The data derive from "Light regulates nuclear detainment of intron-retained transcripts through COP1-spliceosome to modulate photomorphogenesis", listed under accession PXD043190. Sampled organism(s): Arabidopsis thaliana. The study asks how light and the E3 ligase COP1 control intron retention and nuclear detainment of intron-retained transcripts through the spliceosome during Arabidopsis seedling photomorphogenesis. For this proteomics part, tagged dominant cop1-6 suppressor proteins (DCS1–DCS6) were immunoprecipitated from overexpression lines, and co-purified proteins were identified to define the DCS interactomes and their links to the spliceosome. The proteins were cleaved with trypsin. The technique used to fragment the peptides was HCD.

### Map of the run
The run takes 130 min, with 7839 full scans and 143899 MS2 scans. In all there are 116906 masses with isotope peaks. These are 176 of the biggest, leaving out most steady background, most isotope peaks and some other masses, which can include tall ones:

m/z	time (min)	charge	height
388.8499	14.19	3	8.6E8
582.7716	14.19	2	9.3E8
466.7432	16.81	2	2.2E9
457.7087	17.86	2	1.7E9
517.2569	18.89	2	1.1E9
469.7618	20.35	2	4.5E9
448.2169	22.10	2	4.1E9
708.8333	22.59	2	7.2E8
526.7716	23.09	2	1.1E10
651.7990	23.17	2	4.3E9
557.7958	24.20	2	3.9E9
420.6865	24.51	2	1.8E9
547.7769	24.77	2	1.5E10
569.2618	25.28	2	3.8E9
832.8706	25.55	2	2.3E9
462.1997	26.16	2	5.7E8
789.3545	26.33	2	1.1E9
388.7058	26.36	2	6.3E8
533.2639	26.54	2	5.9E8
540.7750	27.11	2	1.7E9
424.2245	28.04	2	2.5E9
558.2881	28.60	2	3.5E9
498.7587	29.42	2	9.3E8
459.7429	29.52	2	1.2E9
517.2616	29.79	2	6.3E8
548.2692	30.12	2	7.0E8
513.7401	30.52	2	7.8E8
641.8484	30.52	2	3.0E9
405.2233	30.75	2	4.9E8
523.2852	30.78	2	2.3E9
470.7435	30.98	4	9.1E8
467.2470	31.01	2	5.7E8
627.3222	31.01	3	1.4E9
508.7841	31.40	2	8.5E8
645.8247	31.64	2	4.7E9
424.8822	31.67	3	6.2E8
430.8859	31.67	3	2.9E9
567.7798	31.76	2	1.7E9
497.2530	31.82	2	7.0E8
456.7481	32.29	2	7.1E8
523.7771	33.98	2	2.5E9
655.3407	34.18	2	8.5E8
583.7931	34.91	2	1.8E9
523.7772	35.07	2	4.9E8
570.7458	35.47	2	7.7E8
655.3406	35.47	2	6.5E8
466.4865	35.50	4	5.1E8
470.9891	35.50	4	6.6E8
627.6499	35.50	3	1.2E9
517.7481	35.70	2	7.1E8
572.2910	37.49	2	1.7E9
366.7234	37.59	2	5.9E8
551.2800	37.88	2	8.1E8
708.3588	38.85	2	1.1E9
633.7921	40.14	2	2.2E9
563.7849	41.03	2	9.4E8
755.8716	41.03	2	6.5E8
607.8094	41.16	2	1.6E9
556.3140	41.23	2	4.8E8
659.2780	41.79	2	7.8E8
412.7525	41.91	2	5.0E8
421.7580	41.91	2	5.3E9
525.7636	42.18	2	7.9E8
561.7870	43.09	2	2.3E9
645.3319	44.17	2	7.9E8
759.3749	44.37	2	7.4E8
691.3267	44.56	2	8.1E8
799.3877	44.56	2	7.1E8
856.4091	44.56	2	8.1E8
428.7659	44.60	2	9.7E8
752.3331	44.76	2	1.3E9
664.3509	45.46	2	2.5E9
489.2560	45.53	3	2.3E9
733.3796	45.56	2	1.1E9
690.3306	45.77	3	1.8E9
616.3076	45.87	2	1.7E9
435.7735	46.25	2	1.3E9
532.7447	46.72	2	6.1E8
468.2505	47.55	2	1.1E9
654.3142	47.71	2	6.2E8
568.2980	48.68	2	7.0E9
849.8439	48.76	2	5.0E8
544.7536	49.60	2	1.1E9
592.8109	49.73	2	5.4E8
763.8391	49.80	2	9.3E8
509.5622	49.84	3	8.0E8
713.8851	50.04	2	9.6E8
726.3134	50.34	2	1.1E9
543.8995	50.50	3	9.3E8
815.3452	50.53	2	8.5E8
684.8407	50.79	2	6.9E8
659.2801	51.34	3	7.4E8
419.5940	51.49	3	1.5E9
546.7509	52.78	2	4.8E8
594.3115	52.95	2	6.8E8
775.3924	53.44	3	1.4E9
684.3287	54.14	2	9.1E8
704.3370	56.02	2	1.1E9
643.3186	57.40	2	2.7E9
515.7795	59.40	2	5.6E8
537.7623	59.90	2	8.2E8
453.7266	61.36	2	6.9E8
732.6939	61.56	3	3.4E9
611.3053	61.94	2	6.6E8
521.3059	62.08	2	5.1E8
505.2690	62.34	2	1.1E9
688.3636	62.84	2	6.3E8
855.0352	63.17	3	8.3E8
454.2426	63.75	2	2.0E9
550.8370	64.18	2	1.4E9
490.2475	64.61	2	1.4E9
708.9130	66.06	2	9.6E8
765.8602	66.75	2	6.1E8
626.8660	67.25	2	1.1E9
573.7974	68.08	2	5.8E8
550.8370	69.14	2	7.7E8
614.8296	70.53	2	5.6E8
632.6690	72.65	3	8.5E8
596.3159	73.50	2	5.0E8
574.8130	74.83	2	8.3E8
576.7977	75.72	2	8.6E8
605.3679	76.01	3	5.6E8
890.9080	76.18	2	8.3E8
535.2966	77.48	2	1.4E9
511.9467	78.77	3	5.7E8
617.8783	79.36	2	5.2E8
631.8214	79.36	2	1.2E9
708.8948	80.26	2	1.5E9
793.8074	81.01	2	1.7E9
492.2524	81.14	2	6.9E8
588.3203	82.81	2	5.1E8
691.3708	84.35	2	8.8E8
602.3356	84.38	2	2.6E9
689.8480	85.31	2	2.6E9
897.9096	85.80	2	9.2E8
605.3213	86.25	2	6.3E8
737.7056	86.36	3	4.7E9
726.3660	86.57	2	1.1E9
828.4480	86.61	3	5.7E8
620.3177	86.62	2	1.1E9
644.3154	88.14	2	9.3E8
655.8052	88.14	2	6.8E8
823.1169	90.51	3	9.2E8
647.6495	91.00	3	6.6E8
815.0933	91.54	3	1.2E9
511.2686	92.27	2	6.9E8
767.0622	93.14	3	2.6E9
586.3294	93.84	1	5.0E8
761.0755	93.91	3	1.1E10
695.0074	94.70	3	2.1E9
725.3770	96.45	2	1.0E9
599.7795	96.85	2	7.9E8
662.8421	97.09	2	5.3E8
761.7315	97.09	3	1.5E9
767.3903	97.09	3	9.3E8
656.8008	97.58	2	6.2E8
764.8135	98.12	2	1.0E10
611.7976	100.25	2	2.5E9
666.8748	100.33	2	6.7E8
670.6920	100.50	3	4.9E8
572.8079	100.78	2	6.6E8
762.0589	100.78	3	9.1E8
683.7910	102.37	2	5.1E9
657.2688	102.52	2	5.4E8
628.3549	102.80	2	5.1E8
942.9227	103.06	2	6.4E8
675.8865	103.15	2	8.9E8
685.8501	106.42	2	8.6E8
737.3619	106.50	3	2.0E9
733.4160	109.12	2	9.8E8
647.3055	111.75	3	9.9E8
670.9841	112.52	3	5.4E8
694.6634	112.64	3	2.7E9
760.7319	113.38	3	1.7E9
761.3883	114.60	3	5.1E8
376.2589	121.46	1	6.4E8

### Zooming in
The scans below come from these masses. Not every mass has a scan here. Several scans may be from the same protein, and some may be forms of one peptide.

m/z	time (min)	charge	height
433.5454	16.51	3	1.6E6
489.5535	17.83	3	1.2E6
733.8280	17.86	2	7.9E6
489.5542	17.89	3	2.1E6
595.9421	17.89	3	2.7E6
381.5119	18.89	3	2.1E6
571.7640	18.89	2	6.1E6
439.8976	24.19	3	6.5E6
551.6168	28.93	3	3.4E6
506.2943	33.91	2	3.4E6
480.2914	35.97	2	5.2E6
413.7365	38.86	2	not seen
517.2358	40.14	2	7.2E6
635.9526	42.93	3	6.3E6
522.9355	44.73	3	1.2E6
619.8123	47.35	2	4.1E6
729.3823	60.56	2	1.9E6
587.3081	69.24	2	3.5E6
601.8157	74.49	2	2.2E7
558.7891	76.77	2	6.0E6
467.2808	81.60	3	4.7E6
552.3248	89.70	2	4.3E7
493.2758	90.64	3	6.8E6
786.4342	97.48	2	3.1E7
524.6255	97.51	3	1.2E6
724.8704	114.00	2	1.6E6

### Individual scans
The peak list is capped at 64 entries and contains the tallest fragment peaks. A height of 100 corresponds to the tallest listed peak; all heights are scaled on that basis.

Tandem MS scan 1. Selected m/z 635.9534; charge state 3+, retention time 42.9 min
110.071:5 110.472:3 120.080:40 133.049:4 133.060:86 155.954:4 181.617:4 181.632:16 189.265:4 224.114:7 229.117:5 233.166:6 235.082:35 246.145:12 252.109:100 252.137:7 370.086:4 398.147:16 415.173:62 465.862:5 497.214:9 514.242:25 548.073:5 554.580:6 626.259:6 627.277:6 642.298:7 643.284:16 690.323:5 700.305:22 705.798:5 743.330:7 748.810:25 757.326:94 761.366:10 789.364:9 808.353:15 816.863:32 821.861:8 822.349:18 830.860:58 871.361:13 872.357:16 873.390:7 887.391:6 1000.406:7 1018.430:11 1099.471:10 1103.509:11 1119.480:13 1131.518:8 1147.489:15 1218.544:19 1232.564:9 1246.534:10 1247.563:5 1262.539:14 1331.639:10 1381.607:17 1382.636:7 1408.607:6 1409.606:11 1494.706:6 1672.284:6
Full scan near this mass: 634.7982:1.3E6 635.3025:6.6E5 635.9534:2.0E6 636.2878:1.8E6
Identified fragments:
mz,ion
133.060,y1 +N
246.145,y2 +I
252.109,b2 +NH
415.173,b3 +Y
514.242,b4 +V
643.284,b5 +E
700.305,b6 +G
757.326,b7 +G
872.357,b8 +D
1000.406,b10 +AG
830.860,b15^2
229.117,y2-NH3
1131.518,y10-H2O
1246.534,y12-NH3
235.082,b2-NH3
398.147,b3-NH3
497.214,b4-NH3
626.259,b5-NH3
748.810,b14-NH3^2
821.861,b15-H2O^2
822.349,b15-NH3^2
224.114,a2
110.071,imm. H
120.080,imm. F
Likeliest peptide: NHYVEGGDAGNRENFIN [firm, 99%]
Protein: Large ribosomal subunit protein uL30y (RPL7B, P60040) (or a close relative)

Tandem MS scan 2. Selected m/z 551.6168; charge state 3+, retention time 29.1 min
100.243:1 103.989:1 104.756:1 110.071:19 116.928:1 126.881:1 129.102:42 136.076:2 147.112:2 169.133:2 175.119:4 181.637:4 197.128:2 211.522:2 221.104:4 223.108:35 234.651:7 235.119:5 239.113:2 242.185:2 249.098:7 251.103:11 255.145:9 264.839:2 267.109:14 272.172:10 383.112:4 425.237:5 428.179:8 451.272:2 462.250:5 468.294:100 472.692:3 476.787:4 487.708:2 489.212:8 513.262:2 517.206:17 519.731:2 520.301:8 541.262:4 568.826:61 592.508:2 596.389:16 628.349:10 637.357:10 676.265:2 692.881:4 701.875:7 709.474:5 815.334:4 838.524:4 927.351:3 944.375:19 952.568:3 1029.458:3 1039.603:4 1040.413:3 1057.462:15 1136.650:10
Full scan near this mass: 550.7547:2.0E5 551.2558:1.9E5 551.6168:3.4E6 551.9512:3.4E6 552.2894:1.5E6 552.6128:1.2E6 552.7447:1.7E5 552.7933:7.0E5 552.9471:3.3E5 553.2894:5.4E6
Identified fragments:
mz,ion
175.119,y1 +R
272.172,y2 +P
468.294,y4 +PV
234.651,y4^2
596.389,y5 +K
709.474,y6 +L
838.524,y7 +E
952.568,y8 +N
476.787,y8^2
520.301,y9^2 +S
1136.650,y10 +P
568.826,y10^2
637.357,y11^2 +H
425.237,y11^3
701.875,y12^2 +E
251.103,b2 +SY
517.206,b4 +EH
815.334,b7 +PSN
944.375,b8 +E
472.692,b8^2
1057.462,b9 +L
255.145,y2-NH3
451.272,y4-NH3
628.349,y11-H2O^2
927.351,b8-NH3
223.108,a2
489.212,a4
169.133,internal-PV-CO
197.128,internal-PV
235.119,internal-HP
239.113,internal-EH-CO
242.185,internal-LK
249.098,internal-EH-H2O
267.109,internal-EH
428.179,internal-PSNE
541.262,internal-PSNEL
110.071,imm. H
136.076,imm. Y
Likeliest peptide: SYEHPSNELKPVPR [firm, 99%]
Protein: Aluminum induced protein with YGL and LRDR motifs (At3g22850, Q9LIL3)

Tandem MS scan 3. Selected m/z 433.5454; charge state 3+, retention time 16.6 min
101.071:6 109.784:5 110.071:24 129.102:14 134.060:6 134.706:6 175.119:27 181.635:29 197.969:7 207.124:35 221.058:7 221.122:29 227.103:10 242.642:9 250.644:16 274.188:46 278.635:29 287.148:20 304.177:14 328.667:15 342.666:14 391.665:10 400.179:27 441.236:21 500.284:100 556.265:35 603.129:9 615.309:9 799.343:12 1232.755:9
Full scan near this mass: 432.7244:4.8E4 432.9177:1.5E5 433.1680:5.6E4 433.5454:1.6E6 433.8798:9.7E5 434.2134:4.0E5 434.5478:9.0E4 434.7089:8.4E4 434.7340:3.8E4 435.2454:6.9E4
Identified fragments:
mz,ion
175.119,y1 +R
274.188,y2 +V
500.284,y4 +PE
250.644,y4^2
615.309,y5 +D
304.177,b2 +RF
441.236,b3 +H
221.122,b3^2
556.265,b4 +D
278.635,b4^2
342.666,b5^2 +Q
799.343,b6 +D
400.179,b6^2
287.148,b2-NH3
391.665,b6-NH3^2
227.103,internal-PE
101.071,imm. Q
110.071,imm. H
Likeliest peptide: RFHDQDPEVR [firm, 99%]
Protein: Probable 2-oxoacid dependent dioxygenase (GSL-OH, Q9SKK4)

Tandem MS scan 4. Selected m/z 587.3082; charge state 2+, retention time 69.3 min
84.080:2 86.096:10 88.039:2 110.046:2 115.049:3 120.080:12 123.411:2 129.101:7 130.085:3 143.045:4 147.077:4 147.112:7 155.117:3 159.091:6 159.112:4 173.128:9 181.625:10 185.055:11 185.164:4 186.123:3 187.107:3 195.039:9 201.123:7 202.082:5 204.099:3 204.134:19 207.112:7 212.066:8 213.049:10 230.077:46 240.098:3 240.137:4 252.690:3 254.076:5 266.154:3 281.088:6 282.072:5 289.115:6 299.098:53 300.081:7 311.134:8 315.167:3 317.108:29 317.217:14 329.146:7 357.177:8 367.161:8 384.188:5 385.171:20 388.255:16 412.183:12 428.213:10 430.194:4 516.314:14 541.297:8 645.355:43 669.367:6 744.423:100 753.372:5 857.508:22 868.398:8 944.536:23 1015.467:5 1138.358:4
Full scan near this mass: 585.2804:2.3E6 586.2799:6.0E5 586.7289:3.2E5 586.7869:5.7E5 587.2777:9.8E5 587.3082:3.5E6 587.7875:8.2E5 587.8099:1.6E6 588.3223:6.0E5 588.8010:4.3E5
Identified fragments:
mz,ion
147.112,y1 +K
204.134,y2 +G
317.217,y3 +L
388.255,y4 +A
516.314,y5 +Q
645.355,y6 +E
744.423,y7 +V
857.508,y8 +I
944.536,y9 +S
230.077,b2 +DN
317.108,b3 +S
430.194,b4 +I
129.101,y1-H2O
130.085,y1-NH3
186.123,y2-H2O
187.107,y2-NH3
212.066,b2-H2O
213.049,b2-NH3
299.098,b3-H2O
300.081,b3-NH3
412.183,b4-H2O
88.039,a1
202.082,a2
289.115,a3
173.128,internal-SI-CO
201.123,internal-SI
311.134,internal-EQA-H2O
315.167,internal-NSI
329.146,internal-EQA
357.177,internal-VEQ
428.213,internal-VEQA
84.080,imm. K-NH3
86.096,imm. L/I
Likeliest peptide: DNSIVEQALGK [firm, 99%]
Protein: Large ribosomal subunit protein uL30y (RPL7B, P60040)

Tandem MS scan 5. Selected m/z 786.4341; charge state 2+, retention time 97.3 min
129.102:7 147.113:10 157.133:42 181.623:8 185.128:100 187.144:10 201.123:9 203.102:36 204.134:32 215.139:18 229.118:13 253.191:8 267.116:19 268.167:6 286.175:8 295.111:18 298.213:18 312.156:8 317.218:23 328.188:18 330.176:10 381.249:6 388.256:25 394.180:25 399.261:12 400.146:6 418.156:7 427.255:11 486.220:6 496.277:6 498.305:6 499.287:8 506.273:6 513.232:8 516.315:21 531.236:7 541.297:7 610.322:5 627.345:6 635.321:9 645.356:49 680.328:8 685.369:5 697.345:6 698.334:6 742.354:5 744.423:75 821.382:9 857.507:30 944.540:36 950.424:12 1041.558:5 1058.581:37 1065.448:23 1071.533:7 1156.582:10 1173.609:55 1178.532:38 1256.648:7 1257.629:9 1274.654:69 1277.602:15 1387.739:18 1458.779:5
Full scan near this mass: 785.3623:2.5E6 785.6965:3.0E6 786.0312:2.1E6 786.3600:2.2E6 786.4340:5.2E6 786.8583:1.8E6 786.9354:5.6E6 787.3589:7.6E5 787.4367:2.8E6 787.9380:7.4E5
Compared with scan 4, the neutral mass is about 398.25 Da heavier. Shared peaks include that scan's y2, y3, y4, y5, y6, y7, y8 and y9.
Identified fragments:
mz,ion
147.113,y1 +K
204.134,y2 +G
317.218,y3 +L
388.256,y4 +A
516.315,y5 +Q
645.356,y6 +E
744.423,y7 +V
857.507,y8 +I
944.540,y9 +S
1058.581,y10 +N
1173.609,y11 +D
1274.654,y12 +T
1387.739,y13 +L
1458.779,y14 +A
185.128,b2 +IA
298.213,b3 +L
399.261,b4 +T
129.102,y1-H2O
499.287,y5-NH3
627.345,y6-H2O
1041.558,y10-NH3
1156.582,y11-NH3
1256.648,y12-H2O
1257.629,y12-NH3
685.369,y13-H2O^2
381.249,b4-H2O
496.277,b5-H2O
610.322,b6-H2O
697.345,b7-H2O
698.334,b7-NH3
157.133,a2
187.144,internal-LT-CO
201.123,internal-SI
215.139,internal-LT
229.118,internal-VE
268.167,internal-ALT-H2O
286.175,internal-ALT
418.156,internal-TDNS
Likeliest peptide: IALTDNSIVEQALGK [firm, 99%]
Protein: Large ribosomal subunit protein uL30y (RPL7B, P60040)
Likely co-fragmented peptide: M[Oxidation]FVLDEADEMLSR/2 at m/z 786.36, with b2 295.111, b3 394.180, y4 506.273, y5 635.321, y7 821.382, y8 950.424, y9 1065.448, y10 1178.532, y11 1277.602

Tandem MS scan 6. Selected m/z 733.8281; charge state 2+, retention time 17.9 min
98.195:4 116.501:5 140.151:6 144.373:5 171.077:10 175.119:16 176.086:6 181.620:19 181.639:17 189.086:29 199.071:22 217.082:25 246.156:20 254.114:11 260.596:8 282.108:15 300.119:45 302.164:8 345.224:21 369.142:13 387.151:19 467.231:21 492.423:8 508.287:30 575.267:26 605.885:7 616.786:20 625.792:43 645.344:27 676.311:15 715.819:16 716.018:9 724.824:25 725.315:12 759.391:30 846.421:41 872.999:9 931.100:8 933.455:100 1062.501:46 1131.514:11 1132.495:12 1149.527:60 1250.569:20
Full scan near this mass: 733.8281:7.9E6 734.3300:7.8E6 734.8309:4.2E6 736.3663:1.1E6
Identified fragments:
mz,ion
175.119,y1 +R
246.156,y2 +A
345.224,y3 +V
508.287,y4 +Y
645.344,y5 +H
759.391,y6 +N
846.421,y7 +S
933.455,y8 +S
467.231,y8^2
1062.501,y9 +E
1149.527,y10 +S
575.267,y10^2
1250.569,y11 +T
625.792,y11^2
676.311,y12^2 +T
217.082,b2 +DT
1131.514,y10-H2O
1132.495,y10-NH3
616.786,y11-H2O^2
199.071,b2-H2O
300.119,b3-H2O
387.151,b4-H2O
189.086,a2
724.824,prec-H2O^2
725.315,prec-NH3^2
Likeliest peptide: DTTSESSNHYVAR [firm, 99%]
Protein: Probable 2-oxoacid dependent dioxygenase (GSL-OH, Q9SKK4)

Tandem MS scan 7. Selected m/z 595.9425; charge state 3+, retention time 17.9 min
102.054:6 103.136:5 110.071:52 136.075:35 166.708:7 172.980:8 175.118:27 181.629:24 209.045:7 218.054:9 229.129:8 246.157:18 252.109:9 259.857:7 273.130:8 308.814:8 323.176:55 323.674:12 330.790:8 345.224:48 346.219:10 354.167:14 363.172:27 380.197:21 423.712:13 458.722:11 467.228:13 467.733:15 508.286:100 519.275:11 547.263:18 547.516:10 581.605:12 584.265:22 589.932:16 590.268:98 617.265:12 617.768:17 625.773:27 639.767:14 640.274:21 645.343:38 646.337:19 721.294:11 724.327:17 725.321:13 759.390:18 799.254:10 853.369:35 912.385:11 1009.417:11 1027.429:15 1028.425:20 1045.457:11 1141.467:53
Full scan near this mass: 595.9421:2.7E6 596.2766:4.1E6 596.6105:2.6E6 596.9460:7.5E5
Relative to scan 6, the neutral mass is about 319.16 Da heavier. Shared peaks include that scan's y1, y2, y3, y4, y5, y6 and y8^2.
Identified fragments:
mz,ion
175.118,y1 +R
246.157,y2 +A
345.224,y3 +V
508.286,y4 +Y
645.343,y5 +H
323.176,y5^2
759.390,y6 +N
380.197,y6^2
423.712,y7^2 +S
467.228,y8^2 +S
724.327,b6
853.369,b7 +E
1027.429,b9 +SS
1141.467,b10 +N
639.767,b11^2 +H
721.294,b12^2 +Y
229.129,y2-NH3
458.722,y8-NH3^2
1045.457,y9-NH3
725.321,y13-NH3^2
1009.417,b9-H2O
589.932,prec-H2O^3
590.268,prec-NH3^3
252.109,internal-NH
102.054,imm. E
110.071,imm. H
136.075,imm. Y
467.733,y8^2+i
640.274,b11^2+i
Likeliest peptide: YRDTTSESSNHYVAR [firm, 99%]
Protein: Probable 2-oxoacid dependent dioxygenase (GSL-OH, Q9SKK4)

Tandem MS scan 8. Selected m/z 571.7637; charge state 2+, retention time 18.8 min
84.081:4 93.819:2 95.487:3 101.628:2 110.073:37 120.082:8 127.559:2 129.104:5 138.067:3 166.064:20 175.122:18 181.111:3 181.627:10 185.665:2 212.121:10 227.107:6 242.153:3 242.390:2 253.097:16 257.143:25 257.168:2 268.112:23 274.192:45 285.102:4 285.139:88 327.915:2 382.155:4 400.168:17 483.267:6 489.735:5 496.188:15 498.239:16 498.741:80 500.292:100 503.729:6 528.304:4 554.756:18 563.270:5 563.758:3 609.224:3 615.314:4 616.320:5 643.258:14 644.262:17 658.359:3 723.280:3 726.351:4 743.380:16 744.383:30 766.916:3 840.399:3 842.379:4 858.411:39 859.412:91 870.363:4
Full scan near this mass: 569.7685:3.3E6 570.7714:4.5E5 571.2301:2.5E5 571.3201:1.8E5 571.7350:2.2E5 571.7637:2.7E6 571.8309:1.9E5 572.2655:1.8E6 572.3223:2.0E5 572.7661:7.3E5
Compared with scan 3, this peptide measures about 156.10 Da lighter. The peaks in common include that scan's y1, y2, y4 and y5. Shifted by that mass: that scan's b3 to 285.139 (b2 here), b4 to 400.168 (b3 here).
Identified fragments:
mz,ion
175.122,y1 +R
274.192,y2 +V
500.292,y4 +PE
615.314,y5 +D
743.380,y6 +Q
858.411,y7 +D
498.239,y8^2 +H
285.139,b2 +FH
400.168,b3 +D
643.258,b5 +QD
257.168,y2-NH3
483.267,y4-NH3
726.351,y6-NH3
840.399,y7-H2O
382.155,b3-H2O
723.280,b6-NH3
257.143,a2
227.107,internal-PE
253.097,internal-HD
496.188,internal-HDQD
110.073,imm. H
120.082,imm. F
Likeliest peptide: FHDQDPEVR [firm, 99%]
Protein: Probable 2-oxoacid dependent dioxygenase (GSL-OH, Q9SKK4)

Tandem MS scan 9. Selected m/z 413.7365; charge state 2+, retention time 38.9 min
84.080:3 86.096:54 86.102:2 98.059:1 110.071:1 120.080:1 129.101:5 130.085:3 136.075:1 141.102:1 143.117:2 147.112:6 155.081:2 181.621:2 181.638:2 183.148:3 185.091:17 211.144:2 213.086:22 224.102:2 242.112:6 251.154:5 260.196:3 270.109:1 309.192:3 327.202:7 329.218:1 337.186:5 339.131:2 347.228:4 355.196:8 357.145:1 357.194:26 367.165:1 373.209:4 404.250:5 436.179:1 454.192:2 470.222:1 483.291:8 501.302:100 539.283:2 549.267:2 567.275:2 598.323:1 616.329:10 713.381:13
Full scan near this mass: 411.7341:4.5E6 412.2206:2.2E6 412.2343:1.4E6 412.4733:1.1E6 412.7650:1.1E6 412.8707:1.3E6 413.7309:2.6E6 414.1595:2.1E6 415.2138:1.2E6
Identified fragments:
mz,ion
147.112,y1 +K
260.196,y2 +L
347.228,y3 +S
404.250,y4 +G
501.302,y5 +P
251.154,y5^2
616.329,y6 +D
713.381,y7 +P
357.194,y7^2
211.144,b2 +IP
567.275,b6
129.101,y1-H2O
130.085,y1-NH3
329.218,y3-H2O
483.291,y5-H2O
598.323,y6-H2O
549.267,b6-H2O
183.148,a2
539.283,a6
155.081,internal-PG
185.091,internal-PD-CO
213.086,internal-PD
224.102,internal-PGS-H2O
242.112,internal-PGS
270.109,internal-DPG
355.196,internal-PGSL
454.192,internal-PDPGS
84.080,imm. K-NH3
86.096,imm. L/I
Likeliest peptide: IPDPGSLK [firm, 99%]
Protein: Probable desiccation-related protein LEA14 (LEA14, O03983)

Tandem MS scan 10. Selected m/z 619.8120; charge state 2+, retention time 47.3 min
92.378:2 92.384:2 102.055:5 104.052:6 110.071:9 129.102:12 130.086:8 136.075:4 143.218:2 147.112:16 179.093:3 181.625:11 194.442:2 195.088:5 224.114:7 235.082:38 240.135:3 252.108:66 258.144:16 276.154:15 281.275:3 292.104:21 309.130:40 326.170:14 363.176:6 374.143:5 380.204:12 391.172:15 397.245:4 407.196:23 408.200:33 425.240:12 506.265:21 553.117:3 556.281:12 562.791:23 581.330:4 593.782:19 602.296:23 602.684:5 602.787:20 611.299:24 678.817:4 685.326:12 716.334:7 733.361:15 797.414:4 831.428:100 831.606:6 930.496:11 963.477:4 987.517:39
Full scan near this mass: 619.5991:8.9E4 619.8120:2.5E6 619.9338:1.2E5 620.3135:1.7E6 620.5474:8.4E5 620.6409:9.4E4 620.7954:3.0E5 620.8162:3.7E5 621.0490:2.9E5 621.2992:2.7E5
Identified fragments:
mz,ion
147.112,y1 +K
276.154,y2 +E
407.196,y3 +M
506.265,y4 +V
831.428,y7 +PLD
930.496,y8 +V
987.517,y9 +G
562.791,y10^2 +H
252.108,b2 +NH
309.130,b3 +G
408.200,b4 +V
733.361,b7 +PLD
963.477,b9 +VM
129.102,y1-H2O
130.086,y1-NH3
258.144,y2-H2O
235.082,b2-NH3
292.104,b3-NH3
391.172,b4-NH3
716.334,b7-NH3
224.114,a2
380.204,a4
611.299,prec-NH3^2
195.088,internal-HG
326.170,internal-PLD
425.240,internal-VPLD
556.281,internal-PLDVM
685.326,internal-PLDVME
102.055,imm. E
104.052,imm. M
110.071,imm. H
Likeliest peptide: NHGVPLDVMEK [firm, 99%]
Protein: Probable 2-oxoacid dependent dioxygenase (GSL-OH, Q9SKK4)

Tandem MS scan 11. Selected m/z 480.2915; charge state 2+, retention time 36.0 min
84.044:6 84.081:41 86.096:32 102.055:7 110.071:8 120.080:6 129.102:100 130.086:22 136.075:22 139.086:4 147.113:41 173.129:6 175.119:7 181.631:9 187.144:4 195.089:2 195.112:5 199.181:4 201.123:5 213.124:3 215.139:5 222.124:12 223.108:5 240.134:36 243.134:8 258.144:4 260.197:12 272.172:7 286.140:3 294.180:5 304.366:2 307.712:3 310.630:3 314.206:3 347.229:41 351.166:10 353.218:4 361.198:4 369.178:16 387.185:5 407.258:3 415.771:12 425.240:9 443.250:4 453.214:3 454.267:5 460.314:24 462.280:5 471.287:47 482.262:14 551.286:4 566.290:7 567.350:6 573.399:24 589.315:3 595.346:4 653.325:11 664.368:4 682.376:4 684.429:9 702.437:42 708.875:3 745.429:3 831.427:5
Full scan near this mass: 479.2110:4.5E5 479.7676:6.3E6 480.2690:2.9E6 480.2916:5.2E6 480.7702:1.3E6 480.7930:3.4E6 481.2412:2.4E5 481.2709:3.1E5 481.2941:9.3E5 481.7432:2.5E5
Identified fragments:
mz,ion
147.113,y1 +K
260.197,y2 +L
347.229,y3 +S
460.314,y4 +I
573.399,y5 +L
702.437,y6 +E
415.771,y7^2 +K
258.144,b2 +EK
387.185,b3 +E
129.102,y1-H2O
130.086,y1-NH3
684.429,y6-H2O
407.258,y7-NH3^2
240.134,b2-H2O
369.178,b3-H2O
482.262,b4-H2O
595.346,b5-H2O
682.376,b6-H2O
102.055,a1
471.287,prec-H2O^2
173.129,internal-IS-CO
201.123,internal-IS
215.139,internal-EL-CO
243.134,internal-EL
314.206,internal-LIS
443.250,internal-ELIS
84.044,imm. E-H2O
84.081,imm. K-NH3
86.096,imm. L/I
Likeliest peptide: EKELISLK [firm, 99%]
Protein: Large ribosomal subunit protein uL30y (RPL7B, P60040)

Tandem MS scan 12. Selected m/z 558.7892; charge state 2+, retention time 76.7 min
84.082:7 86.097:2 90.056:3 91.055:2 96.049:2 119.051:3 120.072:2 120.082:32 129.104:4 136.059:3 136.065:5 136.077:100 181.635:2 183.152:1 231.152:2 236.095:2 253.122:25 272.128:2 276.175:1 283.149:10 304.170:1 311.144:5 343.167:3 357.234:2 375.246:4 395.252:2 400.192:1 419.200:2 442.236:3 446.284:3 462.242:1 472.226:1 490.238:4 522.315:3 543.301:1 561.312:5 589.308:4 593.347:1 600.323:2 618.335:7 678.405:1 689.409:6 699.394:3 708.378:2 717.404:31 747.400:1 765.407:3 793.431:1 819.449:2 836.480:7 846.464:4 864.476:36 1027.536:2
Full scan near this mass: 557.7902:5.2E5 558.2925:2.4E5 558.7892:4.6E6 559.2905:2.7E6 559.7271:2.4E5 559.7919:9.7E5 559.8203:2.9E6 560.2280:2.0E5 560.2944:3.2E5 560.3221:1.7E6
Identified fragments:
mz,ion
90.056,y1 +A
253.122,y2 +Y
400.192,y3 +F
276.175,b2 +KF
375.246,b3 +V
446.284,b4 +A
561.312,b5 +D
618.335,b6 +G
717.404,b7 +V
864.476,b8 +F
1027.536,b9 +Y
357.234,b3-H2O
543.301,b5-H2O
600.323,b6-H2O
699.394,b7-H2O
846.464,b8-H2O
689.409,a7
836.480,a8
272.128,internal-DGV
283.149,internal-FY-CO
304.170,internal-GVF
311.144,internal-FY
343.167,internal-VADG
419.200,internal-DGVF
84.082,imm. K-NH3
120.082,imm. F
136.077,imm. Y
Likeliest peptide: KFVADGVFYA [firm, 99%]
Protein: Small ribosomal subunit protein uS3z (RPS3A, Q9SIP7) (or a close relative)

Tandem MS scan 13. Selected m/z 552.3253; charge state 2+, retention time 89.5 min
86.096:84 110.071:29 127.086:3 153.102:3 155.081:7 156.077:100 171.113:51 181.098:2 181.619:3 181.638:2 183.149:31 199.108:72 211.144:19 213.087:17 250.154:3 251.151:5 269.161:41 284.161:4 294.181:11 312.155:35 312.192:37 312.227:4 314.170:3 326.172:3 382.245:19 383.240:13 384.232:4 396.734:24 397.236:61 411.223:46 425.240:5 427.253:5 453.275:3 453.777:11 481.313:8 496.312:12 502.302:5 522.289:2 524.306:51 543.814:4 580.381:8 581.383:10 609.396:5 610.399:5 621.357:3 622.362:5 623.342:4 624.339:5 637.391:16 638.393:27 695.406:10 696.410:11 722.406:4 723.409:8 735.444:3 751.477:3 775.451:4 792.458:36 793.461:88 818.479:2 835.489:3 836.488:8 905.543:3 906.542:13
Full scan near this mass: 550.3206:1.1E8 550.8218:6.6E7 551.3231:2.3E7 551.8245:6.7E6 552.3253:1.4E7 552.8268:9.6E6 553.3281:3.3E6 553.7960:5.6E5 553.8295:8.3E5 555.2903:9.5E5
Identified fragments:
mz,ion
156.077,y1 +H
269.161,y2 +I
382.245,y3 +I
481.313,y4 +V
580.381,y5 +V
695.406,y6 +D
792.458,y7 +P
396.734,y7^2
905.543,y8 +L
453.275,y8^2
199.108,b2 +TP
312.192,b3 +L
623.342,b6 +PDV
722.406,b7 +V
835.489,b8 +I
251.151,y2-H2O
181.098,b2-H2O
294.181,b3-H2O
171.113,a2
543.814,prec-NH3^2
183.149,internal-PL-CO
211.144,internal-PL
213.087,internal-PD
312.155,internal-PDV
312.227,internal-VVI
314.170,internal-DVV
326.172,internal-LPD
411.223,internal-PDVV
425.240,internal-LPDV
427.253,internal-DVVI
522.289,internal-PLPDV
524.306,internal-PDVVI
621.357,internal-PLPDVV
637.391,internal-PDVVII
86.096,imm. L/I
110.071,imm. H
Likeliest peptide: TPLPDVVIIH [firm, 99%]
Protein: Small ribosomal subunit protein uS3z (RPS3A, Q9SIP7) (or a close relative)

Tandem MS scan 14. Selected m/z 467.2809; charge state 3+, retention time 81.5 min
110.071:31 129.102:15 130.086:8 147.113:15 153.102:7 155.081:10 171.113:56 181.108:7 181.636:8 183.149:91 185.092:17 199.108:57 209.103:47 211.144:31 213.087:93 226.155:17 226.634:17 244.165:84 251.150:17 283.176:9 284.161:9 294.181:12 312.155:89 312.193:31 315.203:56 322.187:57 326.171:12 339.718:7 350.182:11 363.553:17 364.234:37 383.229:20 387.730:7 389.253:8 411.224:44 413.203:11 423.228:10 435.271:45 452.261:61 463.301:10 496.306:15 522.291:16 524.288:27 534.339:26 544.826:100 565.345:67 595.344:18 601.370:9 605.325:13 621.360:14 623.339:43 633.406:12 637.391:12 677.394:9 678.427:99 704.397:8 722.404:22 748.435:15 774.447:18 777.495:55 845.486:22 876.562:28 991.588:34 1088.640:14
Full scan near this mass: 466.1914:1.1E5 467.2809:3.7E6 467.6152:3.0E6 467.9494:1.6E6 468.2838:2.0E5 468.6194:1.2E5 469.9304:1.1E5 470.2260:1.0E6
Against scan 13, this peptide measures about 296.18 Da heavier. Shared peaks include that scan's b2, b3, b6 and b7. Shifted by that mass: scan 13's y1 to 452.261 (y4 here), y2 to 565.345 (y5 here), y3 to 678.427 (y6 here), y4 to 777.495 (y7 here), y5 to 876.562 (y8 here).
Identified fragments:
mz,ion
147.113,y1 +K
244.165,y2 +P
315.203,y3 +A
452.261,y4 +H
226.634,y4^2
565.345,y5 +I
283.176,y5^2
678.427,y6 +I
339.718,y6^2
777.495,y7 +V
389.253,y7^2
876.562,y8 +V
991.588,y9 +D
1088.640,y10 +P
544.826,y10^2
363.553,y10^3
601.370,y11^2 +L
199.108,b2 +TP
312.193,b3 +L
623.339,b6 +PDV
722.404,b7 +V
129.102,y1-H2O
130.086,y1-NH3
226.155,y2-H2O
294.181,b3-H2O
605.325,b6-H2O
704.397,b7-H2O
171.113,a2
595.344,a6
181.108,internal-HA-CO
183.149,internal-PL-CO
185.092,internal-PD-CO
209.103,internal-HA
211.144,internal-PL
213.087,internal-PD
251.150,internal-IH
312.155,internal-PDV
322.187,internal-IHA
326.171,internal-LPD
364.234,internal-IIH
411.224,internal-PDVV
435.271,internal-IIHA
463.301,internal-VIIH
522.291,internal-PLPDV
621.360,internal-PLPDVV
637.391,internal-PDVVII
110.071,imm. H
Likeliest peptide: TPLPDVVIIHAPK [firm, 99%]
Protein: Small ribosomal subunit protein uS3z (RPS3A, Q9SIP7)

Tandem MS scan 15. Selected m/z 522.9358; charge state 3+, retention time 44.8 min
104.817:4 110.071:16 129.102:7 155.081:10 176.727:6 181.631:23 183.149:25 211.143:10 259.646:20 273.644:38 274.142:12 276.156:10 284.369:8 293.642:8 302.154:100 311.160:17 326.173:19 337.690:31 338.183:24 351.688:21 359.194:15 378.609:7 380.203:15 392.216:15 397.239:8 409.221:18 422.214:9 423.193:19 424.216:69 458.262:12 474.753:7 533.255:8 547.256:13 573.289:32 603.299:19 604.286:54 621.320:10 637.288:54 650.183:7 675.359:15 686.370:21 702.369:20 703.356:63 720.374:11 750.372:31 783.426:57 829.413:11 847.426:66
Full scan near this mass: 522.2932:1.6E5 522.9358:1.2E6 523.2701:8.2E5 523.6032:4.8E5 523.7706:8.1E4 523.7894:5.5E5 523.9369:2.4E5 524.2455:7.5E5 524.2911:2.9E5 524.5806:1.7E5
Identified fragments:
mz,ion
276.156,y2 +EK
423.193,y3 +M[Oxidation]
637.288,y5 +DV
750.372,y6 +L
847.426,y7 +P
424.216,y7^2
311.160,b6^2
720.374,b7 +V
409.221,b8^2 +P
129.102,y1-H2O
359.194,y3-CH4SO
458.262,y4-CH4SO
573.289,y5-CH4SO
686.370,y6-CH4SO
783.426,y7-CH4SO
829.413,y7-H2O
392.216,y7-CH4SO^2
273.644,b5-H2O^2
603.299,b6-H2O
604.286,b6-NH3
302.154,b6-H2O^2
702.369,b7-H2O
703.356,b7-NH3
351.688,b7-H2O^2
183.149,internal-PL-CO
211.143,internal-PL
326.173,internal-PLD
422.214,internal-INHG
110.071,imm. H
Likeliest peptide: QAINHGVPLDVM[Oxidation]EK [good, 90%]
Protein: Probable 2-oxoacid dependent dioxygenase (GSL-OH, Q9SKK4)

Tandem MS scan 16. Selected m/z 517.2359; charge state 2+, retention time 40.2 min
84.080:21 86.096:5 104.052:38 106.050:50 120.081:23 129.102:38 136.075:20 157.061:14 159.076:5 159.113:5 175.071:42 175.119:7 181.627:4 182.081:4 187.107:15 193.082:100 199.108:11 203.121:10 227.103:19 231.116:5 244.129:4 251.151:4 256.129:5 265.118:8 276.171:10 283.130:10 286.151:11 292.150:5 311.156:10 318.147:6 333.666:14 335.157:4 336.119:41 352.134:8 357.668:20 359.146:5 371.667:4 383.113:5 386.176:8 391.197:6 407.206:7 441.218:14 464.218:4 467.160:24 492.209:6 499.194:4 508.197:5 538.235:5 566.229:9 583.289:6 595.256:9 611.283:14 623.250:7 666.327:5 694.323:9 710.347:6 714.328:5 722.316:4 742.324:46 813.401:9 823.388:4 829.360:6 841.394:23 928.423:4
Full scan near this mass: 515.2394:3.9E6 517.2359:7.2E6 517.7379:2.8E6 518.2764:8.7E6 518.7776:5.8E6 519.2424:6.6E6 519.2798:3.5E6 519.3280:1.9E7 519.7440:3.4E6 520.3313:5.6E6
Identified fragments:
mz,ion
106.050,y1 +S
193.082,y2 +S
292.150,y3 +V
276.171,b2 +FK
391.197,b3 +D
611.283,b5 +GY
742.324,b6 +M
371.667,b6^2
841.394,b7 +V
928.423,b8 +S
175.071,y2-H2O
823.388,b7-H2O
583.289,a5
714.328,a6
813.401,a7
159.113,internal-VS-CO
187.107,internal-VS
203.121,internal-MV-CO
231.116,internal-MV
244.129,internal-KD
318.147,internal-MVS
336.119,internal-DGY
352.134,internal-GYM
464.218,internal-KDGY
467.160,internal-DGYM
84.080,imm. K-NH3
104.052,imm. M
120.081,imm. F
136.075,imm. Y
Likeliest peptide: FKDGYMVSS [firm, 99%]
Protein: Small ribosomal subunit protein uS3z (RPS3A, Q9SIP7) (or a close relative)

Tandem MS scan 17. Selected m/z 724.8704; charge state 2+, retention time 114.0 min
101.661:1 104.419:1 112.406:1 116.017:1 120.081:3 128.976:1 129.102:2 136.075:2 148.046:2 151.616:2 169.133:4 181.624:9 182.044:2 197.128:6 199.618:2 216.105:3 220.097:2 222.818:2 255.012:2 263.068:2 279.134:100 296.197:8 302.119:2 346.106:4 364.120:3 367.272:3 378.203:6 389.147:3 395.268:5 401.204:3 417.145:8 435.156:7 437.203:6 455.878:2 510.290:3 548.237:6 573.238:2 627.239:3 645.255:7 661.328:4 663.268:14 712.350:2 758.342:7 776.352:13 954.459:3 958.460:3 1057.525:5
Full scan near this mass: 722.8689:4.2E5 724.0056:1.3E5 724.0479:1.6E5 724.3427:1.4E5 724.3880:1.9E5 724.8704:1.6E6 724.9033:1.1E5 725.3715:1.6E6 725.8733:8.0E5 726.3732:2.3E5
Identified fragments:
mz,ion
279.134,y2 +PY
378.203,y3 +V
263.068,b2 +DM[Oxidation]
364.120,b3 +T
435.156,b4 +A
548.237,b5 +L
663.268,b6 +D
776.352,b7 +I
346.106,b3-H2O
417.145,b4-H2O
645.255,b6-H2O
712.350,b7-CH4SO
758.342,b7-H2O
954.459,b9-H2O
169.133,internal-PV-CO
197.128,internal-PV
296.197,internal-PVV
395.268,internal-PVVV
401.204,internal-TALD
136.075,imm. Y
Likeliest peptide: DM[Oxidation]TALDIPVVVPY [firm, 99%]
Protein: Probable desiccation-related protein LEA14 (LEA14, O03983)

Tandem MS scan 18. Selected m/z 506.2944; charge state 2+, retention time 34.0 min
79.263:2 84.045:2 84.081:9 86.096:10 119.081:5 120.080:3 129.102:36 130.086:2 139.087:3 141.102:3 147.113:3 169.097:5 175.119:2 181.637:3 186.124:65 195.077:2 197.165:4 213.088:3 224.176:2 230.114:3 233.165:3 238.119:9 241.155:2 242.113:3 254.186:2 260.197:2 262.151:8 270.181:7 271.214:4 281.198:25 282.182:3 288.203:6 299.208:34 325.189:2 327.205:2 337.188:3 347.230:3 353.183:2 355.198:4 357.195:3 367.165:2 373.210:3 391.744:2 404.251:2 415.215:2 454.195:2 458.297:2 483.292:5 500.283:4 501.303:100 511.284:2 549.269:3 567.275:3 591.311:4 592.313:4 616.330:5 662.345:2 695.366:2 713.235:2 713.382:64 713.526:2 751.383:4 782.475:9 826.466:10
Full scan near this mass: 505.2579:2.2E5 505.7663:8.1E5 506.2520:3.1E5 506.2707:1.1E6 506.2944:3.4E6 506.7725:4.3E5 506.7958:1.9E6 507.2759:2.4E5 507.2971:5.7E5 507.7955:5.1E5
Relative to scan 9, the neutral mass is about 185.12 Da heavier. Recurring here: that scan's y1, y2, y3, y4, y5, y6, y7 and y7^2.
Identified fragments:
mz,ion
147.113,y1 +K
260.197,y2 +L
347.230,y3 +S
404.251,y4 +G
501.303,y5 +P
616.330,y6 +D
713.382,y7 +P
357.195,y7^2
826.466,y8 +I
186.124,b2 +GK
299.208,b3 +I
511.284,b5 +PD
129.102,y1-H2O
130.086,y1-NH3
483.292,y5-H2O
695.366,y7-H2O
169.097,b2-NH3
281.198,b3-H2O
282.182,b3-NH3
591.311,b6-NH3
271.214,a3
213.088,internal-PD
242.113,internal-PGS
355.198,internal-PGSL
454.195,internal-PDPGS
567.275,internal-PDPGSL
84.081,imm. K-NH3
86.096,imm. L/I
Likeliest peptide: GKIPDPGSLK [firm, 99%]
Protein: Probable desiccation-related protein LEA14 (LEA14, O03983)

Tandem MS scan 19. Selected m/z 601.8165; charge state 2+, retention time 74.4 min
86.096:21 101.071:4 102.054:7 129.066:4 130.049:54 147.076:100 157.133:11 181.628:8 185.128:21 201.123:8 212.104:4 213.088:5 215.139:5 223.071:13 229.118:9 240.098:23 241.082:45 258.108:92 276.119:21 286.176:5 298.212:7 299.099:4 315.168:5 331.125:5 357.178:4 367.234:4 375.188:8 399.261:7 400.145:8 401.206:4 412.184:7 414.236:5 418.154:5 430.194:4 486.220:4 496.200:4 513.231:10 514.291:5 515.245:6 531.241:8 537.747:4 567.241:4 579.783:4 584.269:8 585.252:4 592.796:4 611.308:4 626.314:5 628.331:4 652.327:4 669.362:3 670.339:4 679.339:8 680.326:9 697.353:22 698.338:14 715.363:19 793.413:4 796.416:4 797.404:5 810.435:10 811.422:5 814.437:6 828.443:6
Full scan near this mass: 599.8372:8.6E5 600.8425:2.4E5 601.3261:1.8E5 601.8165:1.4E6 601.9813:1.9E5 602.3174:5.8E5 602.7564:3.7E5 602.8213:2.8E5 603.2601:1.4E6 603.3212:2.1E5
Relative to scan 5, this peptide measures about 369.24 Da lighter. The peaks in common include that scan's b2, b3 and b4. Shifted by that mass: that scan's y5 to 147.076 (y1 here), y6 to 276.119 (y2 here), y7 to 375.188 (y3 here).
Identified fragments:
mz,ion
147.076,y1 +Q
276.119,y2 +E
375.188,y3 +V
185.128,b2 +IA
298.212,b3 +L
399.261,b4 +T
514.291,b5 +D
628.331,b6 +N
715.363,b7 +S
828.443,b8 +I
129.066,y1-H2O
130.049,y1-NH3
258.108,y2-H2O
357.178,y3-H2O
611.308,b6-NH3
697.353,b7-H2O
698.338,b7-NH3
810.435,b8-H2O
811.422,b8-NH3
157.133,a2
201.123,internal-SI
215.139,internal-LT
229.118,internal-VE
286.176,internal-ALT
315.168,internal-NSI
331.125,internal-TDN
401.206,internal-ALTD
414.236,internal-NSIV
418.154,internal-TDNS
430.194,internal-DNSI
86.096,imm. L/I
101.071,imm. Q
102.054,imm. E
Likeliest peptide: IALTDNSIVEQ [firm, 99%]
Protein: Large ribosomal subunit protein uL30y (RPL7B, P60040)

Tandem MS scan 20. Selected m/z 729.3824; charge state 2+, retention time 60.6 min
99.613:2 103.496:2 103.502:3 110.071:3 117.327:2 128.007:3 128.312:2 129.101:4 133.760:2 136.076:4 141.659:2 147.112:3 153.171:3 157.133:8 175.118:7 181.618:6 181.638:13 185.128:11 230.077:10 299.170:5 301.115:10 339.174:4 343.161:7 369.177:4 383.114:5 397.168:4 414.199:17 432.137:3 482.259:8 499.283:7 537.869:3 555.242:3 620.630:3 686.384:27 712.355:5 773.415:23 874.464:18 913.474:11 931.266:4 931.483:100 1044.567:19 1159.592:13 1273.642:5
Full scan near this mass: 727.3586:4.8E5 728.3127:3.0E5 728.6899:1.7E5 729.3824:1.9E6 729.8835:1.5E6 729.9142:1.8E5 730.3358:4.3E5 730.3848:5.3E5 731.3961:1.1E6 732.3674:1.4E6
Identified fragments:
mz,ion
175.118,y1 +R
686.384,y6
773.415,y7 +S
874.464,y8 +T
931.483,y9 +G
1044.567,y10 +L
1159.592,y11 +D
1273.642,y12 +N
185.128,b2 +LA
299.170,b3 +N
414.199,b4 +D
913.474,y9-H2O
397.168,b4-NH3
157.133,a2
230.077,internal-ND
301.115,internal-AND
343.161,internal-NDL
Likeliest peptide: LANDLGTSPTELAR [firm, 99%]
Protein: 1,8-cineole synthase 1, chloroplastic (TPS27, P0DI76)

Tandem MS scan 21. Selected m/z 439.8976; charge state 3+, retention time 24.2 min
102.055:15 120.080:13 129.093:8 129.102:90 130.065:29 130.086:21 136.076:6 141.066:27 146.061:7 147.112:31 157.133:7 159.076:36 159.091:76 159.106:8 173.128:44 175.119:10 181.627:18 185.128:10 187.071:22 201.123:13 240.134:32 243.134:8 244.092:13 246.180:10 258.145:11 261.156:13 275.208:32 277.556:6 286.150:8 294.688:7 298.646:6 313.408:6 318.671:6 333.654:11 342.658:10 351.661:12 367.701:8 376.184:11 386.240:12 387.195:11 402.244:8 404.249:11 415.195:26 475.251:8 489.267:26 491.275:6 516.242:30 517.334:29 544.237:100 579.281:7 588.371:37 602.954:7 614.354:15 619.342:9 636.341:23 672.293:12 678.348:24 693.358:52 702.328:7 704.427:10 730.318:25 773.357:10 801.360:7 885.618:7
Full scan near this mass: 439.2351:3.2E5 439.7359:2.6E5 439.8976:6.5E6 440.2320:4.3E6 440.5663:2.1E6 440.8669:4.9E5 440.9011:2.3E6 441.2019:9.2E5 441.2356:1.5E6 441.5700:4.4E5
Identified fragments:
mz,ion
147.112,y1 +K
275.208,y2 +K
404.249,y3 +E
517.334,y4 +L
588.371,y5 +A
294.688,y5^2
286.150,b2 +RE
415.195,b3 +E
544.237,b4 +E
730.318,b5 +W
801.360,b6 +A
129.102,y1-H2O
130.086,y1-NH3
386.240,y3-H2O
387.195,a3
516.242,a4
773.357,a6
102.055,imm. E
159.091,imm. W
Likeliest peptide: REEEWALEKK [firm, 99%]
Protein: Large ribosomal subunit protein uL30y (RPL7B, P60040)

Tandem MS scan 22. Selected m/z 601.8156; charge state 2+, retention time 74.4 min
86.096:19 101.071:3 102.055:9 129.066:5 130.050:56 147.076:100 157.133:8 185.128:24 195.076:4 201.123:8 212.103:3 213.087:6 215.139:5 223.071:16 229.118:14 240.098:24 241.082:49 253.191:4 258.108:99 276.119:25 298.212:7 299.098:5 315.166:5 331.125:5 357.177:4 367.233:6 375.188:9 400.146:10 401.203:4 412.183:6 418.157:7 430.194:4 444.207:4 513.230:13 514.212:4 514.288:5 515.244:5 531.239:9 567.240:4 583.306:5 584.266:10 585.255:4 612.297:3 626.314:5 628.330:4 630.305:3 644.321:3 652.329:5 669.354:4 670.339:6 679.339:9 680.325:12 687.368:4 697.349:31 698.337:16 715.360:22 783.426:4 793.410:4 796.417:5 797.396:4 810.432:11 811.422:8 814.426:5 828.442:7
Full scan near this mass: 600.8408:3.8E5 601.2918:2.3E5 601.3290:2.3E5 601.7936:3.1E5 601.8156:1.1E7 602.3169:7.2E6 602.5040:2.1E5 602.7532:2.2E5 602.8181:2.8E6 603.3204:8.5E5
Same precursor as scan 19 and at about the same time. Recurring here: scan 19's b3, b5, b6, b7, b8, y1, y2 and y3.
Identified fragments:
mz,ion
147.076,y1 +Q
276.119,y2 +E
375.188,y3 +V
185.128,b2 +IA
298.212,b3 +L
514.288,b5 +TD
628.330,b6 +N
715.360,b7 +S
828.442,b8 +I
129.066,y1-H2O
130.050,y1-NH3
258.108,y2-H2O
357.177,y3-H2O
697.349,b7-H2O
698.337,b7-NH3
810.432,b8-H2O
811.422,b8-NH3
157.133,a2
687.368,a7
201.123,internal-SI
215.139,internal-LT
229.118,internal-VE
315.166,internal-NSI
331.125,internal-TDN
401.203,internal-ALTD
418.157,internal-TDNS
430.194,internal-DNSI
444.207,internal-LTDN
86.096,imm. L/I
101.071,imm. Q
102.055,imm. E
Likeliest peptide: IALTDNSIVEQ [firm, 99%]
Protein: Large ribosomal subunit protein uL30y (RPL7B, P60040)

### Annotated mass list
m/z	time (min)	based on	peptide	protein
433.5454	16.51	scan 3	RFHDQDPEVR	GSL-OH
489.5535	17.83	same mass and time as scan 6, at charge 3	DTTSESSNHYVAR	GSL-OH
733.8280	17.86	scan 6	DTTSESSNHYVAR	GSL-OH
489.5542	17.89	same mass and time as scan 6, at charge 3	DTTSESSNHYVAR	GSL-OH
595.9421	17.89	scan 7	YRDTTSESSNHYVAR	GSL-OH
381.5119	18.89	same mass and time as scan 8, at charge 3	FHDQDPEVR	GSL-OH
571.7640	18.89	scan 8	FHDQDPEVR	GSL-OH
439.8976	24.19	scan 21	REEEWALEKK	RPL7B
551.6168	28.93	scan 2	SYEHPSNELKPVPR	Aluminum induced protein with YGL and LRDR motifs (Q9LIL3)
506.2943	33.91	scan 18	GKIPDPGSLK	LEA14
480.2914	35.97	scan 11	EKELISLK	RPL7B
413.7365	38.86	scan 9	IPDPGSLK	LEA14
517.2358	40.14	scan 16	FKDGYMVSS	RPS3A (or a close relative)
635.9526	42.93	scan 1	NHYVEGGDAGNRENFIN	RPL7B (or a close relative)
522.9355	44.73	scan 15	QAINHGVPLDVM[Oxidation]EK	GSL-OH
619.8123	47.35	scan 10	NHGVPLDVMEK	GSL-OH
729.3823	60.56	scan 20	LANDLGTSPTELAR	TPS27
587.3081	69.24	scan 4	DNSIVEQALGK	RPL7B
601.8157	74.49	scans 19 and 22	IALTDNSIVEQ	RPL7B
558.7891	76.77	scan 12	KFVADGVFYA	RPS3A (or a close relative)
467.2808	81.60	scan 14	TPLPDVVIIHAPK	RPS3A
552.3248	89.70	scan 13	TPLPDVVIIH	RPS3A (or a close relative)
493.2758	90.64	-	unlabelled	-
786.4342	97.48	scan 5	IALTDNSIVEQALGK	RPL7B
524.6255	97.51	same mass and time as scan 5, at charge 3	IALTDNSIVEQALGK	RPL7B
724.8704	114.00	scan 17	DM[Oxidation]TALDIPVVVPY	LEA14

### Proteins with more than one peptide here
- Scans 1, 4, 5, 11, 19, 21 and 22: 6 peptides of Large ribosomal subunit protein uL30y (RPL7B, P60040). These scans cover residues 18-27, 59-66, 161-175 and 219-235 of its 242 residues. 1 of the peptides could also come from a close relative.
- Scans 3, 6, 7, 8, 10 and 15: 6 peptides of Probable 2-oxoacid dependent dioxygenase (GSL-OH, Q9SKK4). These scans cover residues 88-101, 108-117 and 332-346 of its 359 residues.
- Scans 9, 17 and 18: 3 peptides of Probable desiccation-related protein LEA14 (LEA14, O03983). These scans cover residues 74-83 and 86-98 of its 151 residues.
- Scans 12, 13, 14 and 16: 4 peptides of Small ribosomal subunit protein uS3z (RPS3A, Q9SIP7). These scans cover residues 10-19, 152-160 and 202-214 of its 250 residues. 3 of the peptides could also come from a close relative.